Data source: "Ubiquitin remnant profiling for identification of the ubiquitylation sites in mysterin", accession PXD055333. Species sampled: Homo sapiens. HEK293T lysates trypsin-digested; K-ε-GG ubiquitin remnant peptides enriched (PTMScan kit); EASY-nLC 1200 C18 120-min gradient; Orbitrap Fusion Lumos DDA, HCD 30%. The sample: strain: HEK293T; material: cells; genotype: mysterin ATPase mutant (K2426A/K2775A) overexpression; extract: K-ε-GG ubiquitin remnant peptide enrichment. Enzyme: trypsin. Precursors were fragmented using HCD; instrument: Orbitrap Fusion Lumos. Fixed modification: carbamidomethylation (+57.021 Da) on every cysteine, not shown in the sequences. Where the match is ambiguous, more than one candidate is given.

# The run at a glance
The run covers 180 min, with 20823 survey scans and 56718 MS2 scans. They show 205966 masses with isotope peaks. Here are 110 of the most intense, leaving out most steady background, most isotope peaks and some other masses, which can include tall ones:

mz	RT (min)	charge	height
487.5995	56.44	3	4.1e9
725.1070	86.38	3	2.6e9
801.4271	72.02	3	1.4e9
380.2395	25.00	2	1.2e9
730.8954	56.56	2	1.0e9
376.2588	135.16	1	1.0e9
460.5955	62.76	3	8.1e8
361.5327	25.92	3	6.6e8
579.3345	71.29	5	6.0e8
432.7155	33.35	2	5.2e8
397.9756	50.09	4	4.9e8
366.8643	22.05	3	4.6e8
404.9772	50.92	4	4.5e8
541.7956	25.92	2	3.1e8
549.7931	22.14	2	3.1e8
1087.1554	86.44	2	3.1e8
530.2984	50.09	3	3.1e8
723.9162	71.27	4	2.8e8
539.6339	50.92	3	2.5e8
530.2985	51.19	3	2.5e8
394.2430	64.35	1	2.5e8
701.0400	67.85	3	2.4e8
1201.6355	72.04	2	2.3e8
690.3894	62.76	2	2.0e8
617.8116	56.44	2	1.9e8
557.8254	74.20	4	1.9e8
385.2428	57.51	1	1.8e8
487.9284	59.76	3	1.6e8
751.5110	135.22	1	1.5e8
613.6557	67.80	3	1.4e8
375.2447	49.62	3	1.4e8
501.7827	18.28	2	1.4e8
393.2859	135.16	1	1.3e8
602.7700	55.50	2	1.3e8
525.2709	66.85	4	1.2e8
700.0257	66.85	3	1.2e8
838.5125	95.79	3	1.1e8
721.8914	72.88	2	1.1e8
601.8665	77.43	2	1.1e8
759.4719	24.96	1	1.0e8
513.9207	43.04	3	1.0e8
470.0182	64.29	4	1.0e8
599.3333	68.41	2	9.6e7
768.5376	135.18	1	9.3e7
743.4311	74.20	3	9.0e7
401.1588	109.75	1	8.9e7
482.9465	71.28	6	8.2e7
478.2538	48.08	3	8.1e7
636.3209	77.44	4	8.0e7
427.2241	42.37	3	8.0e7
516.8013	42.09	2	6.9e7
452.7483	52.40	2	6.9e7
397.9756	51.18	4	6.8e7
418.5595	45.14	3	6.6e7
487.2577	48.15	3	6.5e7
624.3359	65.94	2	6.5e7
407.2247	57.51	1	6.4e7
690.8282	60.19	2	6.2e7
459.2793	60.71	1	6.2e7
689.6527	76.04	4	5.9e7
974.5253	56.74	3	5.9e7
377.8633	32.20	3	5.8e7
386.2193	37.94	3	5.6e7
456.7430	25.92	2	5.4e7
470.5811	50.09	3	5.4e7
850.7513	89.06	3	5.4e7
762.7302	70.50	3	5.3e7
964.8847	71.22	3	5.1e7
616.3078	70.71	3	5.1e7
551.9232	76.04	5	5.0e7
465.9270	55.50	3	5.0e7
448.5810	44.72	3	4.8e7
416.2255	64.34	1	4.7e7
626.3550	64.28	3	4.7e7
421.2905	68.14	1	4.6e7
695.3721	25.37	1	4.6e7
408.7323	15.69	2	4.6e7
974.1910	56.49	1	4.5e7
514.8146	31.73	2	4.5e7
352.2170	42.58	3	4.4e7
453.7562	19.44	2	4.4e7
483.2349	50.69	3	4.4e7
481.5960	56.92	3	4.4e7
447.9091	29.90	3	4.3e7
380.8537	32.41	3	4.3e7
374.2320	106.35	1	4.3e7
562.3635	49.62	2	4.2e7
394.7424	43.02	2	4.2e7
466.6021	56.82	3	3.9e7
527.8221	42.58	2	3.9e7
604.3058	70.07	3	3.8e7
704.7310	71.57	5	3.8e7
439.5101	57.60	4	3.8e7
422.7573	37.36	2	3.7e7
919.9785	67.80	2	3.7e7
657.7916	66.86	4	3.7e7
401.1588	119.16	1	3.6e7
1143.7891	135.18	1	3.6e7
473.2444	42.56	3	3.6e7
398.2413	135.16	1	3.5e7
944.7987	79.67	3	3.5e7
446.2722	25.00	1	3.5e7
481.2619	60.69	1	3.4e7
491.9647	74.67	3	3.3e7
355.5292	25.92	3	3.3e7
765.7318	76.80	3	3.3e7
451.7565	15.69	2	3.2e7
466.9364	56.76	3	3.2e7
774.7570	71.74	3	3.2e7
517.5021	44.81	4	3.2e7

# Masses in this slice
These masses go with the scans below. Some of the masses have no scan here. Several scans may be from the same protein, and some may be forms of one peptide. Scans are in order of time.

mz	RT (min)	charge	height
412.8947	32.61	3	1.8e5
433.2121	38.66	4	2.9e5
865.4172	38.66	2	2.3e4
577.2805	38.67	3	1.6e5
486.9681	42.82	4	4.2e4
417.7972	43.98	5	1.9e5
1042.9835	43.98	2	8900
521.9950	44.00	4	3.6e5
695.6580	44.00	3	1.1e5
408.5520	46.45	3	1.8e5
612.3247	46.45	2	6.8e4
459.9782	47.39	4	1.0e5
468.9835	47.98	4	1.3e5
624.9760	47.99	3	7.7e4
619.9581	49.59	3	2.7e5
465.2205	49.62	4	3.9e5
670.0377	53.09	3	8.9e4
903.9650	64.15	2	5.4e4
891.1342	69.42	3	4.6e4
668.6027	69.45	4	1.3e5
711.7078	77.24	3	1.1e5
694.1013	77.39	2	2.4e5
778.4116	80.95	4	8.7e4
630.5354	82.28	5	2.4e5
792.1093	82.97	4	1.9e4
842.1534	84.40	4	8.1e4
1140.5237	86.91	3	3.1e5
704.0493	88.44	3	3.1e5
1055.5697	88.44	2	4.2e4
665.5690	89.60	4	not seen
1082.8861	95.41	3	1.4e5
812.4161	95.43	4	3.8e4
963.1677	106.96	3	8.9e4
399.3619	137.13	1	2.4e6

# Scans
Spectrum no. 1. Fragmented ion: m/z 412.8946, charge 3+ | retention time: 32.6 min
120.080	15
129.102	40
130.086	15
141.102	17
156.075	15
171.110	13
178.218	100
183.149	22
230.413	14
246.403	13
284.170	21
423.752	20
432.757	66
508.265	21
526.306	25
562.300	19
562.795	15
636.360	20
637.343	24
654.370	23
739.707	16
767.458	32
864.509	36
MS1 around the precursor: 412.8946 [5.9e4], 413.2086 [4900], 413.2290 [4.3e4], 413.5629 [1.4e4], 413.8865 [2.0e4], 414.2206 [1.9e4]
Putative peptide: LGDSPIQK[GG]HK
Chance of being right: 0.99
Runners-up: -
Protein: Baculoviral IAP repeat-containing protein 2 (BIRC2, Q13490)
Fragment matches:
129.102 y1-H2O
130.086 y1-NH3
171.110 b2
284.170 y2
432.757 y6++
508.265 int QK[GG]H
526.306 y3
562.300 y9++
636.360 y4-H2O
637.343 y4-NH3
654.370 y4
767.458 y5
864.509 y6

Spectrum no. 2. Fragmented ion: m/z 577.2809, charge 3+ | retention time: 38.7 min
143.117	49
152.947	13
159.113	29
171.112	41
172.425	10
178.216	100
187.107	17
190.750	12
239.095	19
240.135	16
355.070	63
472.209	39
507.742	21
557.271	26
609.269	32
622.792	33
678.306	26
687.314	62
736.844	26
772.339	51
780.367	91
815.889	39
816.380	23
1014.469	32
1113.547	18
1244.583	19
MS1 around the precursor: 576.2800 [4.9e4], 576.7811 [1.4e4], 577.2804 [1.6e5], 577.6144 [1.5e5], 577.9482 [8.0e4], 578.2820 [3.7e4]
Putative peptide: VASVEMVK[GG]YHHCR
Chance of being right: 0.99
Runners-up: -
Protein: Asparagine synthetase [glutamine-hydrolyzing] (ASNS, P08243)
Fragment matches:
143.117 a2
159.113 int SV-CO
171.112 b2
187.107 int SV
240.135 b3-H2O
472.209 y3
507.742 y6++
557.271 y7++
609.269 y4
622.792 y8++
678.306 y9-H2O++
687.314 y9++
736.844 y10++
772.339 y5
780.367 y11++
815.889 y12++
1014.469 y6
1113.547 y7
1244.583 y8

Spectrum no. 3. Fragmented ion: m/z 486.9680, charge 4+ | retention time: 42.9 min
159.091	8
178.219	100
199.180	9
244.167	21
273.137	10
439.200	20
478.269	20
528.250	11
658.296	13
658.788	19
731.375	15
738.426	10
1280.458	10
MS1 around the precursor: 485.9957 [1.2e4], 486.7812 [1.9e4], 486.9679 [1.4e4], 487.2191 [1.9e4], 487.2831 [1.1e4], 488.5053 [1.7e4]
Putative peptide: LSNWEPK[GG]DDAM[Oxidation]SEHR
Chance of being right: 0.60
Runners-up: -
Protein: Baculoviral IAP repeat-containing protein 2 (BIRC2, Q13490), if the peptide is right
Fragment matches:
159.091 immonium W
439.200 y10+++
528.250 y4
658.296 y10++

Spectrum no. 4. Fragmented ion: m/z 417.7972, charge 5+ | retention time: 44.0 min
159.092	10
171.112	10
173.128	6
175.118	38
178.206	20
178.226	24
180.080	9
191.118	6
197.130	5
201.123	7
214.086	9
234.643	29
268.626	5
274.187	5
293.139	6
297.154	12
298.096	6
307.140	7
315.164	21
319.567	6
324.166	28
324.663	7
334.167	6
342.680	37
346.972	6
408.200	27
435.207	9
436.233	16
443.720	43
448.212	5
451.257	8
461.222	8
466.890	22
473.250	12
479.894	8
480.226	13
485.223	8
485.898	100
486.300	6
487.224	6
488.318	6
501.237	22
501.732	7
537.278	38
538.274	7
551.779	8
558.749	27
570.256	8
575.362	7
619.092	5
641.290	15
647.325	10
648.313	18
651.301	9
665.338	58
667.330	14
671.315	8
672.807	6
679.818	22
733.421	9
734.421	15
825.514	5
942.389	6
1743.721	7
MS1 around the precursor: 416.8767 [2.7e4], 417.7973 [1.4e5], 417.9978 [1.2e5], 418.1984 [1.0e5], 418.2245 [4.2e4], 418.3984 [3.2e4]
Putative peptide: LSNWEPK[GG]DDAMSEHRR
Chance of being right: 0.99
Runners-up: -
Protein: Baculoviral IAP repeat-containing protein 2 (BIRC2, Q13490)
Fragment matches:
159.092 immonium W
173.128 a2
175.118 y1
201.123 b2
234.643 y3++
297.154 b3-H2O
315.164 b3
334.167 y5-NH3++
342.680 y5++
408.200 y6++
435.207 y7-NH3++
443.720 y7++
451.257 y3-NH3
473.250 a4
485.898 y11+++
501.237 b4
558.749 y9++
641.290 int PK[GG]DDA
667.330 y5-NH3
679.818 y10++

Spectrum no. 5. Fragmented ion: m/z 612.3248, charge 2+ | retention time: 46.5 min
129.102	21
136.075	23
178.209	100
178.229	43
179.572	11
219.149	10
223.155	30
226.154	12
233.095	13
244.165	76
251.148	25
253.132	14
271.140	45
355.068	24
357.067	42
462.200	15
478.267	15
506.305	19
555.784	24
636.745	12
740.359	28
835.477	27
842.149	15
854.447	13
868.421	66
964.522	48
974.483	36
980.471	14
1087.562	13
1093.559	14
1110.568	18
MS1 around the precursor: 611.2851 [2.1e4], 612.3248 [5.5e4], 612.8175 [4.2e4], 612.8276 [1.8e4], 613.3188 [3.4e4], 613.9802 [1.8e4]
Putative peptide: LK[GG]QFDAYPK
Chance of being right: 0.99
Runners-up: -
Protein: Endoplasmic reticulum-Golgi intermediate compartment protein 3 (ERGIC3, Q9Y282)
Fragment matches:
129.102 y1-H2O
136.075 immonium Y
226.154 y2-H2O
244.165 y2
462.200 int QFDA
478.267 y4
555.784 y8++
740.359 y6
868.421 y7
980.471 b7
1110.568 y8

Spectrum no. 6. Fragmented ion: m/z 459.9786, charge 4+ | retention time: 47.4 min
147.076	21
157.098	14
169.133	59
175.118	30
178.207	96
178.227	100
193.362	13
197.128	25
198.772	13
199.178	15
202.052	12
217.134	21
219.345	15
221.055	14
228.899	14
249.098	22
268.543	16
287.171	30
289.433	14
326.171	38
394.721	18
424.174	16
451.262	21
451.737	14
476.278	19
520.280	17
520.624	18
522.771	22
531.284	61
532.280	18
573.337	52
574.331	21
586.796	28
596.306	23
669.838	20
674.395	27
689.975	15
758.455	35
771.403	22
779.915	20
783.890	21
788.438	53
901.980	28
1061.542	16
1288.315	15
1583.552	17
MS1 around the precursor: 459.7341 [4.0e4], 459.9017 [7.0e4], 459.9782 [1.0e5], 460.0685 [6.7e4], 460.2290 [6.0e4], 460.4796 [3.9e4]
Putative peptide: SSPVEFECINEK[GG]KR
Chance of being right: 0.50
Runners-up: SSPVEFECINEKK[GG]R (prob. 0.40)
Protein: Copine-3 (CPNE3, O75131)
Fragment matches for the first candidate:
147.076 a2
175.118 y1
326.171 int PVE
394.721 y5++
451.262 y6++
522.771 y7-NH3++
531.284 y7++
586.796 y8-H2O++
674.395 y4
771.403 y5-NH3
788.438 y5
1061.542 y7

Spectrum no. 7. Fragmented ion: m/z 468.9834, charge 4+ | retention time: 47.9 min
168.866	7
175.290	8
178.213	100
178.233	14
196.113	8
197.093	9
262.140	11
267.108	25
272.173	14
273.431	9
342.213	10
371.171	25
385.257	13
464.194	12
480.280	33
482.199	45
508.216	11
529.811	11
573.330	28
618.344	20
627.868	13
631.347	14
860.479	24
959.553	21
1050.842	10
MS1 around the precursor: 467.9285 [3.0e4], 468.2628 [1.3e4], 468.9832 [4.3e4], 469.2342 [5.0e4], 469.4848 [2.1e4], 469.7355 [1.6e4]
Putative peptide: HESQMDSVVK[GG]DLKDK
Chance of being right: 0.98
Runners-up: -
Protein: Receptor expression-enhancing protein 5 (REEP5, Q00765)
Fragment matches:
262.140 y2
267.108 b2
342.213 int VK[GG]
464.194 b4-H2O
480.280 y7++
482.199 b4
529.811 y8++
573.330 y9++
618.344 y5
860.479 y6
959.553 y7

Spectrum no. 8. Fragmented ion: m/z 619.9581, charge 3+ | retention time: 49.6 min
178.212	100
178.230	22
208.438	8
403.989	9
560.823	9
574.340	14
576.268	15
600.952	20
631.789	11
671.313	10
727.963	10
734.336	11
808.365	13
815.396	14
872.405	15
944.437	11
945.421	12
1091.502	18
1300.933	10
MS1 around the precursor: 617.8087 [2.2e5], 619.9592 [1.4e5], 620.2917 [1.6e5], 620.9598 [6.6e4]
Putative peptide: K[GG]MQQHFEFEYQTK
Chance of being right: 0.90
Runners-up: -
Protein: Asparagine synthetase [glutamine-hydrolyzing] (ASNS, P08243)
Fragment matches:
734.336 y11-NH3++
808.365 y12++
815.396 y6
944.437 y7
1091.502 y8

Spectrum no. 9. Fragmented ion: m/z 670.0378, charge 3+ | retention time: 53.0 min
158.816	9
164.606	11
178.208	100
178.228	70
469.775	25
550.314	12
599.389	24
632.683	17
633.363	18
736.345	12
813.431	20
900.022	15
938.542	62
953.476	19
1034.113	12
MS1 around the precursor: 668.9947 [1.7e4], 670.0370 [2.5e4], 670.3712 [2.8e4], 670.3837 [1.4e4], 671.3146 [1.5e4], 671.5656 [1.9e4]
Putative peptide: AAVHTYGIASVPNQPLK[GG]K
Chance of being right: 0.55
Runners-up: -
Protein: Probable ATP-dependent RNA helicase DDX20 (DDX20, Q9UHI6), if the peptide is right
Fragment matches:
469.775 y7++
599.389 y4
813.431 b8
938.542 y7
953.476 b10-H2O

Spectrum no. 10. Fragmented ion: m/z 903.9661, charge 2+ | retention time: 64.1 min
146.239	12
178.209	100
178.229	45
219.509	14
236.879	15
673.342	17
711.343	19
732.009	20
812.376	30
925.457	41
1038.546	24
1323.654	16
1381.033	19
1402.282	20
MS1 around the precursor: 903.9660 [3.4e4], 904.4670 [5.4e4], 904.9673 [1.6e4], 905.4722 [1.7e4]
Putative peptide: [Gln->pyro-Glu]-QTVQSK[GG]ILTTGENYK
Chance of being right: 0.90
Runners-up: -
Protein: Baculoviral IAP repeat-containing protein 2 (BIRC2, Q13490)
Fragment matches:
711.343 y6
812.376 y7
925.457 y8
1038.546 y9

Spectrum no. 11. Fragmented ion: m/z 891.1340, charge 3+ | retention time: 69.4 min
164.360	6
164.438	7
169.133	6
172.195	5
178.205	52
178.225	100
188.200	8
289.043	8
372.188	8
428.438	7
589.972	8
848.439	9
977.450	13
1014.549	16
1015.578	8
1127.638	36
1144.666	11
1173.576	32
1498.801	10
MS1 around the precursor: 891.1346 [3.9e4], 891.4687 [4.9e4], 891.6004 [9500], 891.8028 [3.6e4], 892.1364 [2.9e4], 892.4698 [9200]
Putative peptide: ILRPGGCLFLK[GG]EPVETAVDNNSK
Chance of being right: 0.60
Runners-up: -
Protein: Anamorsin (CIAPIN1, Q6FI81), if the peptide is right
Fragment matches:
977.450 y9
1014.549 b9
1127.638 b10
1173.576 y11
1498.801 b12

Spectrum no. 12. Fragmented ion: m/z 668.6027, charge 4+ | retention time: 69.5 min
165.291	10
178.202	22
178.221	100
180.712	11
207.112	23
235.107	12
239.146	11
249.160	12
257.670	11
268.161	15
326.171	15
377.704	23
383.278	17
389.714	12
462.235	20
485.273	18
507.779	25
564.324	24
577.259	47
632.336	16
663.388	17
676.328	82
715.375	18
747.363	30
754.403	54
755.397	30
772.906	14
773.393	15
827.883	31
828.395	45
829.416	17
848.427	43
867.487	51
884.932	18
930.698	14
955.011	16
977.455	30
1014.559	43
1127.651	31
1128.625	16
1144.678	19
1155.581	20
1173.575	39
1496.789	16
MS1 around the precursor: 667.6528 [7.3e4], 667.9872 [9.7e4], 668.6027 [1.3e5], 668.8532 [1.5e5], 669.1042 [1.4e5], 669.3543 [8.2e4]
Putative peptide: ILRPGGCLFLK[GG]EPVETAVDNNSK
Chance of being right: 0.99
Runners-up: -
Protein: Anamorsin (CIAPIN1, Q6FI81)
Fragment matches:
326.171 int EPV
377.704 b7++
383.278 b3
462.235 y4
485.273 int LK[GG]E
507.779 b9++
564.324 b10++
577.259 y5
676.328 y6
747.363 y7
754.403 b7
829.416 y14++
867.487 b8
977.455 y9
1014.559 b9
1127.651 b10
1155.581 y11-H2O
1173.575 y11

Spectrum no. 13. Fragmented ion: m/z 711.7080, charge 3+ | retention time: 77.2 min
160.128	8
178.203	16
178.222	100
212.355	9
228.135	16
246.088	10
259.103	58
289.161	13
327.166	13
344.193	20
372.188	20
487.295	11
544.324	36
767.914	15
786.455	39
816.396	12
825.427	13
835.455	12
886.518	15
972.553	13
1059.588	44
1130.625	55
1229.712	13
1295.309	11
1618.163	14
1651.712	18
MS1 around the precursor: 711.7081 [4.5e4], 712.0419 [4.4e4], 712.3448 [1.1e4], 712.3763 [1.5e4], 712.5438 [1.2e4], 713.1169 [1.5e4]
Putative peptide: SGNIINMSSVASSVK[GG]GVVNR
Chance of being right: 0.99
Runners-up: -
Protein: Dehydrogenase/reductase SDR family member 6 (BDH2, Q9BUT1)
Fragment matches:
228.135 int NI
246.088 int NM
259.103 b3
289.161 y2
344.193 a4
372.188 b4
487.295 y4
544.324 y5
767.914 y14++
786.455 y6
816.396 y15-NH3++
972.553 y8
1059.588 y9
1130.625 y10
1229.712 y11

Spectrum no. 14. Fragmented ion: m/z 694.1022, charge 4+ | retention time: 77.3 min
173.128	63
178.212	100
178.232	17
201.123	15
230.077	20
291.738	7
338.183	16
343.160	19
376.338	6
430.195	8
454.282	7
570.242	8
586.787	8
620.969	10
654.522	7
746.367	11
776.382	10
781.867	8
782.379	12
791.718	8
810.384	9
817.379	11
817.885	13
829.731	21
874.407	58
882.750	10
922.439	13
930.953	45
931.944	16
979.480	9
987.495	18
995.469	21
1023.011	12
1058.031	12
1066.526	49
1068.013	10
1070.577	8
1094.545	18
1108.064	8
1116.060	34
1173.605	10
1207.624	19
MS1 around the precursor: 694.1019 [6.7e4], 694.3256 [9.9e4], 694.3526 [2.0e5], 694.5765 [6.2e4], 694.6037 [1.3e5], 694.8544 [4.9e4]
Putative peptide: TVNDIVSALLNAEDEKREEEK[GG]EK
Chance of being right: 0.70
Runners-up: TVNDIVSALLNAEDEKREEEKEK[GG] (prob. 0.20); TVNDIVSALLNAEDEK[GG]REEEKEK (prob. 0.10)
Protein: Baculoviral IAP repeat-containing protein 2 (BIRC2, Q13490)
Fragment matches for the first candidate:
173.128 a2
201.123 b2
230.077 int ND
343.160 int NDI
430.195 b4
620.969 y14+++
776.382 y5
781.867 y11++
817.379 y12++
817.885 y12++ iso1
874.407 y13++
922.439 y14-NH3++
930.953 y14++
987.495 y15++
1023.011 y16++
1066.526 y17++
1116.060 y18++

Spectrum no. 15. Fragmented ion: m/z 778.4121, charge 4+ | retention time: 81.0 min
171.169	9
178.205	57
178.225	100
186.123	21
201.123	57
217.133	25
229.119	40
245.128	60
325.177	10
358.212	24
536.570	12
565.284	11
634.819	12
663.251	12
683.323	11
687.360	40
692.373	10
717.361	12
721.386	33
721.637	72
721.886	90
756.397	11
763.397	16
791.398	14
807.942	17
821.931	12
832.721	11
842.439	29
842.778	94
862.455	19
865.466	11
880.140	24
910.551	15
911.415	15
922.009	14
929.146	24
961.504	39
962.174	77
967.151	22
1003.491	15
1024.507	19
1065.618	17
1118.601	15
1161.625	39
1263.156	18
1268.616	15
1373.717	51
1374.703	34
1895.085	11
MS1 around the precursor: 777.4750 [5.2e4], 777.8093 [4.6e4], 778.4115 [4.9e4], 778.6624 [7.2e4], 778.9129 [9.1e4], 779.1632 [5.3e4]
Putative peptide: VEPFLPGHYEVLDLK[GG]PN[Deamidated]GKVASVEMVK
Chance of being right: 0.75
Runners-up: -
Protein: Asparagine synthetase [glutamine-hydrolyzing] (ASNS, P08243), if the peptide is right
Fragment matches:
201.123 a2
229.119 b2
358.212 int PFL
634.819 b11++
692.373 y6
721.386 y25++++
721.637 y25++++ iso1
721.886 y25++++ iso2
763.397 y7
807.942 y14++
842.439 y22+++
862.455 y8
865.466 y15++
880.140 y23+++
922.009 y16++
929.146 y24+++
961.504 y25+++
1263.156 y22++
1268.616 b11

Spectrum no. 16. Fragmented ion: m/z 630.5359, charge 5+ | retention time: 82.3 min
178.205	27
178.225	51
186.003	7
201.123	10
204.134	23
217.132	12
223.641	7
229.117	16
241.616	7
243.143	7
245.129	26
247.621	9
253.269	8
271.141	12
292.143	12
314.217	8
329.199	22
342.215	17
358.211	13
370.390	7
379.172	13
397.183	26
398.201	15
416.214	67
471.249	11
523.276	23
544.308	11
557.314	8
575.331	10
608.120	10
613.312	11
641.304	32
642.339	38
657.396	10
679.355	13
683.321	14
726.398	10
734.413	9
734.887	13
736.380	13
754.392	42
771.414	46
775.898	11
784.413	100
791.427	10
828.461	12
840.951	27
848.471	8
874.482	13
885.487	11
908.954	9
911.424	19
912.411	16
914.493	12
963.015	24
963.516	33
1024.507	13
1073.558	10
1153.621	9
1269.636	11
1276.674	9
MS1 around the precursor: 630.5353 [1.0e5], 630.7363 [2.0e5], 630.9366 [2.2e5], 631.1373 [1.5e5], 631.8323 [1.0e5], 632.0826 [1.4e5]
Putative peptide: HSATPFLKVEPFLPGHYEVLDLK[GG]PN[Deamidated]GK
Chance of being right: 0.55
Runners-up: -
Protein: Asparagine synthetase [glutamine-hydrolyzing] (ASNS, P08243), if the peptide is right
Fragment matches:
204.134 y2
247.621 b5++
292.143 int PGH
358.211 int PFL
379.172 b4-H2O
397.183 b4
398.201 y4-H2O
416.214 y4
613.312 a6
641.304 b6
726.398 a7
736.380 b7-H2O
754.392 b7

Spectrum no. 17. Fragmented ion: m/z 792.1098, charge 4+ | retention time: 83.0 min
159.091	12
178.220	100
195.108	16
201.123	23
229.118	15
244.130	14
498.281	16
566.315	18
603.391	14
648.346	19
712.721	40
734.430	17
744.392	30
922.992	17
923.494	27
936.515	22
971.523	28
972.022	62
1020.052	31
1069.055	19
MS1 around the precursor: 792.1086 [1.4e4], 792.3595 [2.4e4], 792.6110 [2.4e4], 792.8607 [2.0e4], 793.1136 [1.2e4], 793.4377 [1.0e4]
Putative peptide: VECYDYDNDGSHDLIGTFQTTMTK[GG]LK
Chance of being right: 0.55
Runners-up: -
Protein: Copine-3 (CPNE3, O75131), if the peptide is right
Fragment matches:
201.123 a2
229.118 b2
603.391 y4
648.346 y10-NH3++
734.430 y5
936.515 y7

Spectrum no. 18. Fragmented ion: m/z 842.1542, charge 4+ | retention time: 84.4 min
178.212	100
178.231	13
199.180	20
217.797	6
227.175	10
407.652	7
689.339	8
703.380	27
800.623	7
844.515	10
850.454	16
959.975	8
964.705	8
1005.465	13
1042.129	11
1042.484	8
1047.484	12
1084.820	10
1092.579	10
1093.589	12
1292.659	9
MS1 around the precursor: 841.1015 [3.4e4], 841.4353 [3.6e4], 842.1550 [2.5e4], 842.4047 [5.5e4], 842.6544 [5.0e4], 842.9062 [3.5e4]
Putative peptide: ILQEYVEHQVDDAM[Oxidation]MANAAQK[GG]FPFNTPK
Chance of being right: 0.30
Runners-up: ILQEYVEHQVDDAMM[Oxidation]ANAAQK[GG]FPFNTPK (prob. 0.30)
Protein: Asparagine synthetase [glutamine-hydrolyzing] (ASNS, P08243), if the peptide is right
Fragment matches for the first candidate:
199.180 a2
227.175 b2
703.380 y6
850.454 y7
1084.820 y27+++
1092.579 y8
1093.589 y8 iso1

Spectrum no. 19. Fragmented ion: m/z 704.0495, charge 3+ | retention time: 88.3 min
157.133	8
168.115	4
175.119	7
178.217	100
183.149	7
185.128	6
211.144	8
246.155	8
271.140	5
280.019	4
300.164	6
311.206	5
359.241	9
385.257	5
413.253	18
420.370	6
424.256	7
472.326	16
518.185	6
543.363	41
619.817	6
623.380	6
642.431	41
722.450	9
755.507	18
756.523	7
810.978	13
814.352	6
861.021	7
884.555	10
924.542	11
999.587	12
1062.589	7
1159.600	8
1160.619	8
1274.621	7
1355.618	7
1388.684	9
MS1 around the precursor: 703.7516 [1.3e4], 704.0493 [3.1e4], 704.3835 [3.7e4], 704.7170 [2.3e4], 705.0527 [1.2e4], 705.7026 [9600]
Putative peptide: GK[GG]LPIVNDCDELVAIIAR
Chance of being right: 0.99
Runners-up: -
Protein: Inosine-5'-monophosphate dehydrogenase 1 (IMPDH1, P20839)
Fragment matches:
157.133 int AI-CO
175.119 y1
183.149 int LP-CO
185.128 int AI
211.144 int LP
246.155 y2
300.164 b2
359.241 y3
385.257 a3
413.253 b3
424.256 int PIVN
472.326 y4
543.363 y5
623.380 b5
642.431 y6
722.450 b6
755.507 y7
884.555 y8
999.587 y9
1159.600 y10
1274.621 y11
1355.618 b11
1388.684 y12

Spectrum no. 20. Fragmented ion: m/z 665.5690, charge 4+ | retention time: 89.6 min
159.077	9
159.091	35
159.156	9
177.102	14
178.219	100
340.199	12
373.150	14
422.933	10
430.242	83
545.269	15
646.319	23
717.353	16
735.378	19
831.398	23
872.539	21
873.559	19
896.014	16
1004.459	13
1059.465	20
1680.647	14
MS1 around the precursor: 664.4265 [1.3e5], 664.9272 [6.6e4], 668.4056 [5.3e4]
Putative peptide: ADWLSHYWMPK[GG]WINATDPSAR
Chance of being right: 0.90
Runners-up: -
Protein: Asparagine synthetase [glutamine-hydrolyzing] (ASNS, P08243)
Fragment matches:
159.077 a2
159.091 immonium W
340.199 int PK[GG]
373.150 b3
430.242 y4
545.269 y5
646.319 y6
717.353 y7
735.378 y12++
831.398 y8
1059.465 b8

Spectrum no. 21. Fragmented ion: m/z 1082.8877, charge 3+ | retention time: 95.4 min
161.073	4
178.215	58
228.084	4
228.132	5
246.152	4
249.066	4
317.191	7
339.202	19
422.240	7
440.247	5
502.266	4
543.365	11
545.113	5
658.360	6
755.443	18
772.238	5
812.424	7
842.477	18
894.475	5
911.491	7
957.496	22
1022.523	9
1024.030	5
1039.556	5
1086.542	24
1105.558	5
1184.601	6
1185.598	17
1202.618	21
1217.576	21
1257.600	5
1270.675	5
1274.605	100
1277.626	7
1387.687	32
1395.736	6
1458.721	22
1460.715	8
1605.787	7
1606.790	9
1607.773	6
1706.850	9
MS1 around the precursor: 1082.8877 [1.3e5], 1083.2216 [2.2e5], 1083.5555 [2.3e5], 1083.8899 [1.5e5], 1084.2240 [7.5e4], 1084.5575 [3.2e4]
Putative peptide: QLK[GG]EAQVQYPLQTFAIGMEDSPDLLAAR
Chance of being right: 0.99
Runners-up: -
Protein: Asparagine synthetase [glutamine-hydrolyzing] (ASNS, P08243)
Fragment matches:
228.132 int QV
246.152 y2
317.191 y3
339.202 int PLQ
440.247 int PLQT
502.266 int QYPL
543.365 y5
755.443 y7
812.424 b6
842.477 y8
894.475 b7-NH3
911.491 b7
957.496 y9
1022.523 b8-NH3
1039.556 b8
1086.542 y10
1184.601 b9-H2O
1185.598 b9-NH3
1202.618 b9
1217.576 y11
1257.600 y12-NH3
1274.605 y12
1387.687 y13
1395.736 b11-NH3
1458.721 y14
1605.787 y15
1606.790 y15 iso1
1706.850 y16

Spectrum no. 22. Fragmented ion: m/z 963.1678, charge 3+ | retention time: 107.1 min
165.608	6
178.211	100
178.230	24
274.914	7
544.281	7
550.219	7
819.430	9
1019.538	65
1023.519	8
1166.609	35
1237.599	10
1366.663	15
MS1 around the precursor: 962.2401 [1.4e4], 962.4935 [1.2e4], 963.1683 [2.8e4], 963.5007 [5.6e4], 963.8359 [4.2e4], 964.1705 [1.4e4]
Putative peptide: DVPLHALYDNVEK[GG]LFPGFEIETVK
Chance of being right: 0.60
Runners-up: -
Protein: Asparagine synthetase [glutamine-hydrolyzing] (ASNS, P08243), if the peptide is right
Fragment matches:
165.608 y3-NH3++
544.281 b5-H2O
1019.538 y9
1166.609 y10
1237.599 b11
1366.663 b12

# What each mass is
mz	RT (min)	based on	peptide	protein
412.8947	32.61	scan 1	LGDSPIQK[GG]HK	BIRC2
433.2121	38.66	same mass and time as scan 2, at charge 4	VASVEMVK[GG]YHHCR	ASNS
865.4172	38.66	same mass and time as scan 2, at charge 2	VASVEMVK[GG]YHHCR	ASNS
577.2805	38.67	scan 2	VASVEMVK[GG]YHHCR	ASNS
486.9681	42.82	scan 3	LSNWEPK[GG]DDAM[Oxidation]SEHR (uncertain)	BIRC2, if the peptide is right
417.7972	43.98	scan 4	LSNWEPK[GG]DDAMSEHRR	BIRC2
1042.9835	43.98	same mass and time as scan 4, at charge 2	LSNWEPK[GG]DDAMSEHRR	BIRC2
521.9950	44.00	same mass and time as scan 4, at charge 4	LSNWEPK[GG]DDAMSEHRR	BIRC2
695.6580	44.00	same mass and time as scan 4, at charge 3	LSNWEPK[GG]DDAMSEHRR	BIRC2
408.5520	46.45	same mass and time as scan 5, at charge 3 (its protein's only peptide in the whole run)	LK[GG]QFDAYPK	ERGIC3 (rests on one peptide)
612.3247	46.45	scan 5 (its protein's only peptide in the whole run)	LK[GG]QFDAYPK	ERGIC3 (rests on one peptide)
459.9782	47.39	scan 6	SSPVEFECINEK[GG]KR (site uncertain)	CPNE3
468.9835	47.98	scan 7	HESQMDSVVK[GG]DLKDK	REEP5
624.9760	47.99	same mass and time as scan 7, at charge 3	HESQMDSVVK[GG]DLKDK	REEP5
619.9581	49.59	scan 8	K[GG]MQQHFEFEYQTK	ASNS
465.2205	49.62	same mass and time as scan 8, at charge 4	K[GG]MQQHFEFEYQTK	ASNS
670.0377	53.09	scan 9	AAVHTYGIASVPNQPLK[GG]K (uncertain)	DDX20, if the peptide is right
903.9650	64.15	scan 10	[Gln->pyro-Glu]-QTVQSK[GG]ILTTGENYK	BIRC2
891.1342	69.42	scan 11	ILRPGGCLFLK[GG]EPVETAVDNNSK (uncertain)	CIAPIN1, if the peptide is right
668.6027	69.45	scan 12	ILRPGGCLFLK[GG]EPVETAVDNNSK	CIAPIN1
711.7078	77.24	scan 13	SGNIINMSSVASSVK[GG]GVVNR	BDH2
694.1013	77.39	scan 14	TVNDIVSALLNAEDEKREEEK[GG]EK (site uncertain)	BIRC2
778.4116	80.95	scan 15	VEPFLPGHYEVLDLK[GG]PN[Deamidated]GKVASVEMVK (uncertain)	ASNS, if the peptide is right
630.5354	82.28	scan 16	HSATPFLKVEPFLPGHYEVLDLK[GG]PN[Deamidated]GK (uncertain)	ASNS, if the peptide is right
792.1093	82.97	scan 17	VECYDYDNDGSHDLIGTFQTTMTK[GG]LK (uncertain)	CPNE3, if the peptide is right
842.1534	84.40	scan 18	ILQEYVEHQVDDAM[Oxidation]MANAAQK[GG]FPFNTPK (only a guess)	ASNS, if the peptide is right
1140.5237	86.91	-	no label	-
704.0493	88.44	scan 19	GK[GG]LPIVNDCDELVAIIAR	IMPDH1
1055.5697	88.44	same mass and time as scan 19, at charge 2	GK[GG]LPIVNDCDELVAIIAR	IMPDH1
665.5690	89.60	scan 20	ADWLSHYWMPK[GG]WINATDPSAR	ASNS
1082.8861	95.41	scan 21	QLK[GG]EAQVQYPLQTFAIGMEDSPDLLAAR	ASNS
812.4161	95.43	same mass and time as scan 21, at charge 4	QLK[GG]EAQVQYPLQTFAIGMEDSPDLLAAR	ASNS
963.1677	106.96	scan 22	DVPLHALYDNVEK[GG]LFPGFEIETVK (uncertain)	ASNS, if the peptide is right
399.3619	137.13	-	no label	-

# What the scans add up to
- Scans 1, 4, 10 and 14: 4 peptides of Baculoviral IAP repeat-containing protein 2 (BIRC2, Q13490). These scans cover residues 95-104, 227-242 and 411-448 of its 618 residues. Scan 3 may belong here too.
- Scans 2, 8, 20 and 21: 4 peptides of Asparagine synthetase [glutamine-hydrolyzing] (ASNS, P08243). These scans cover residues 83-95, 196-208, 273-300 and 530-550 of its 561 residues. Scans 15, 16, 18 and 22 may belong here too.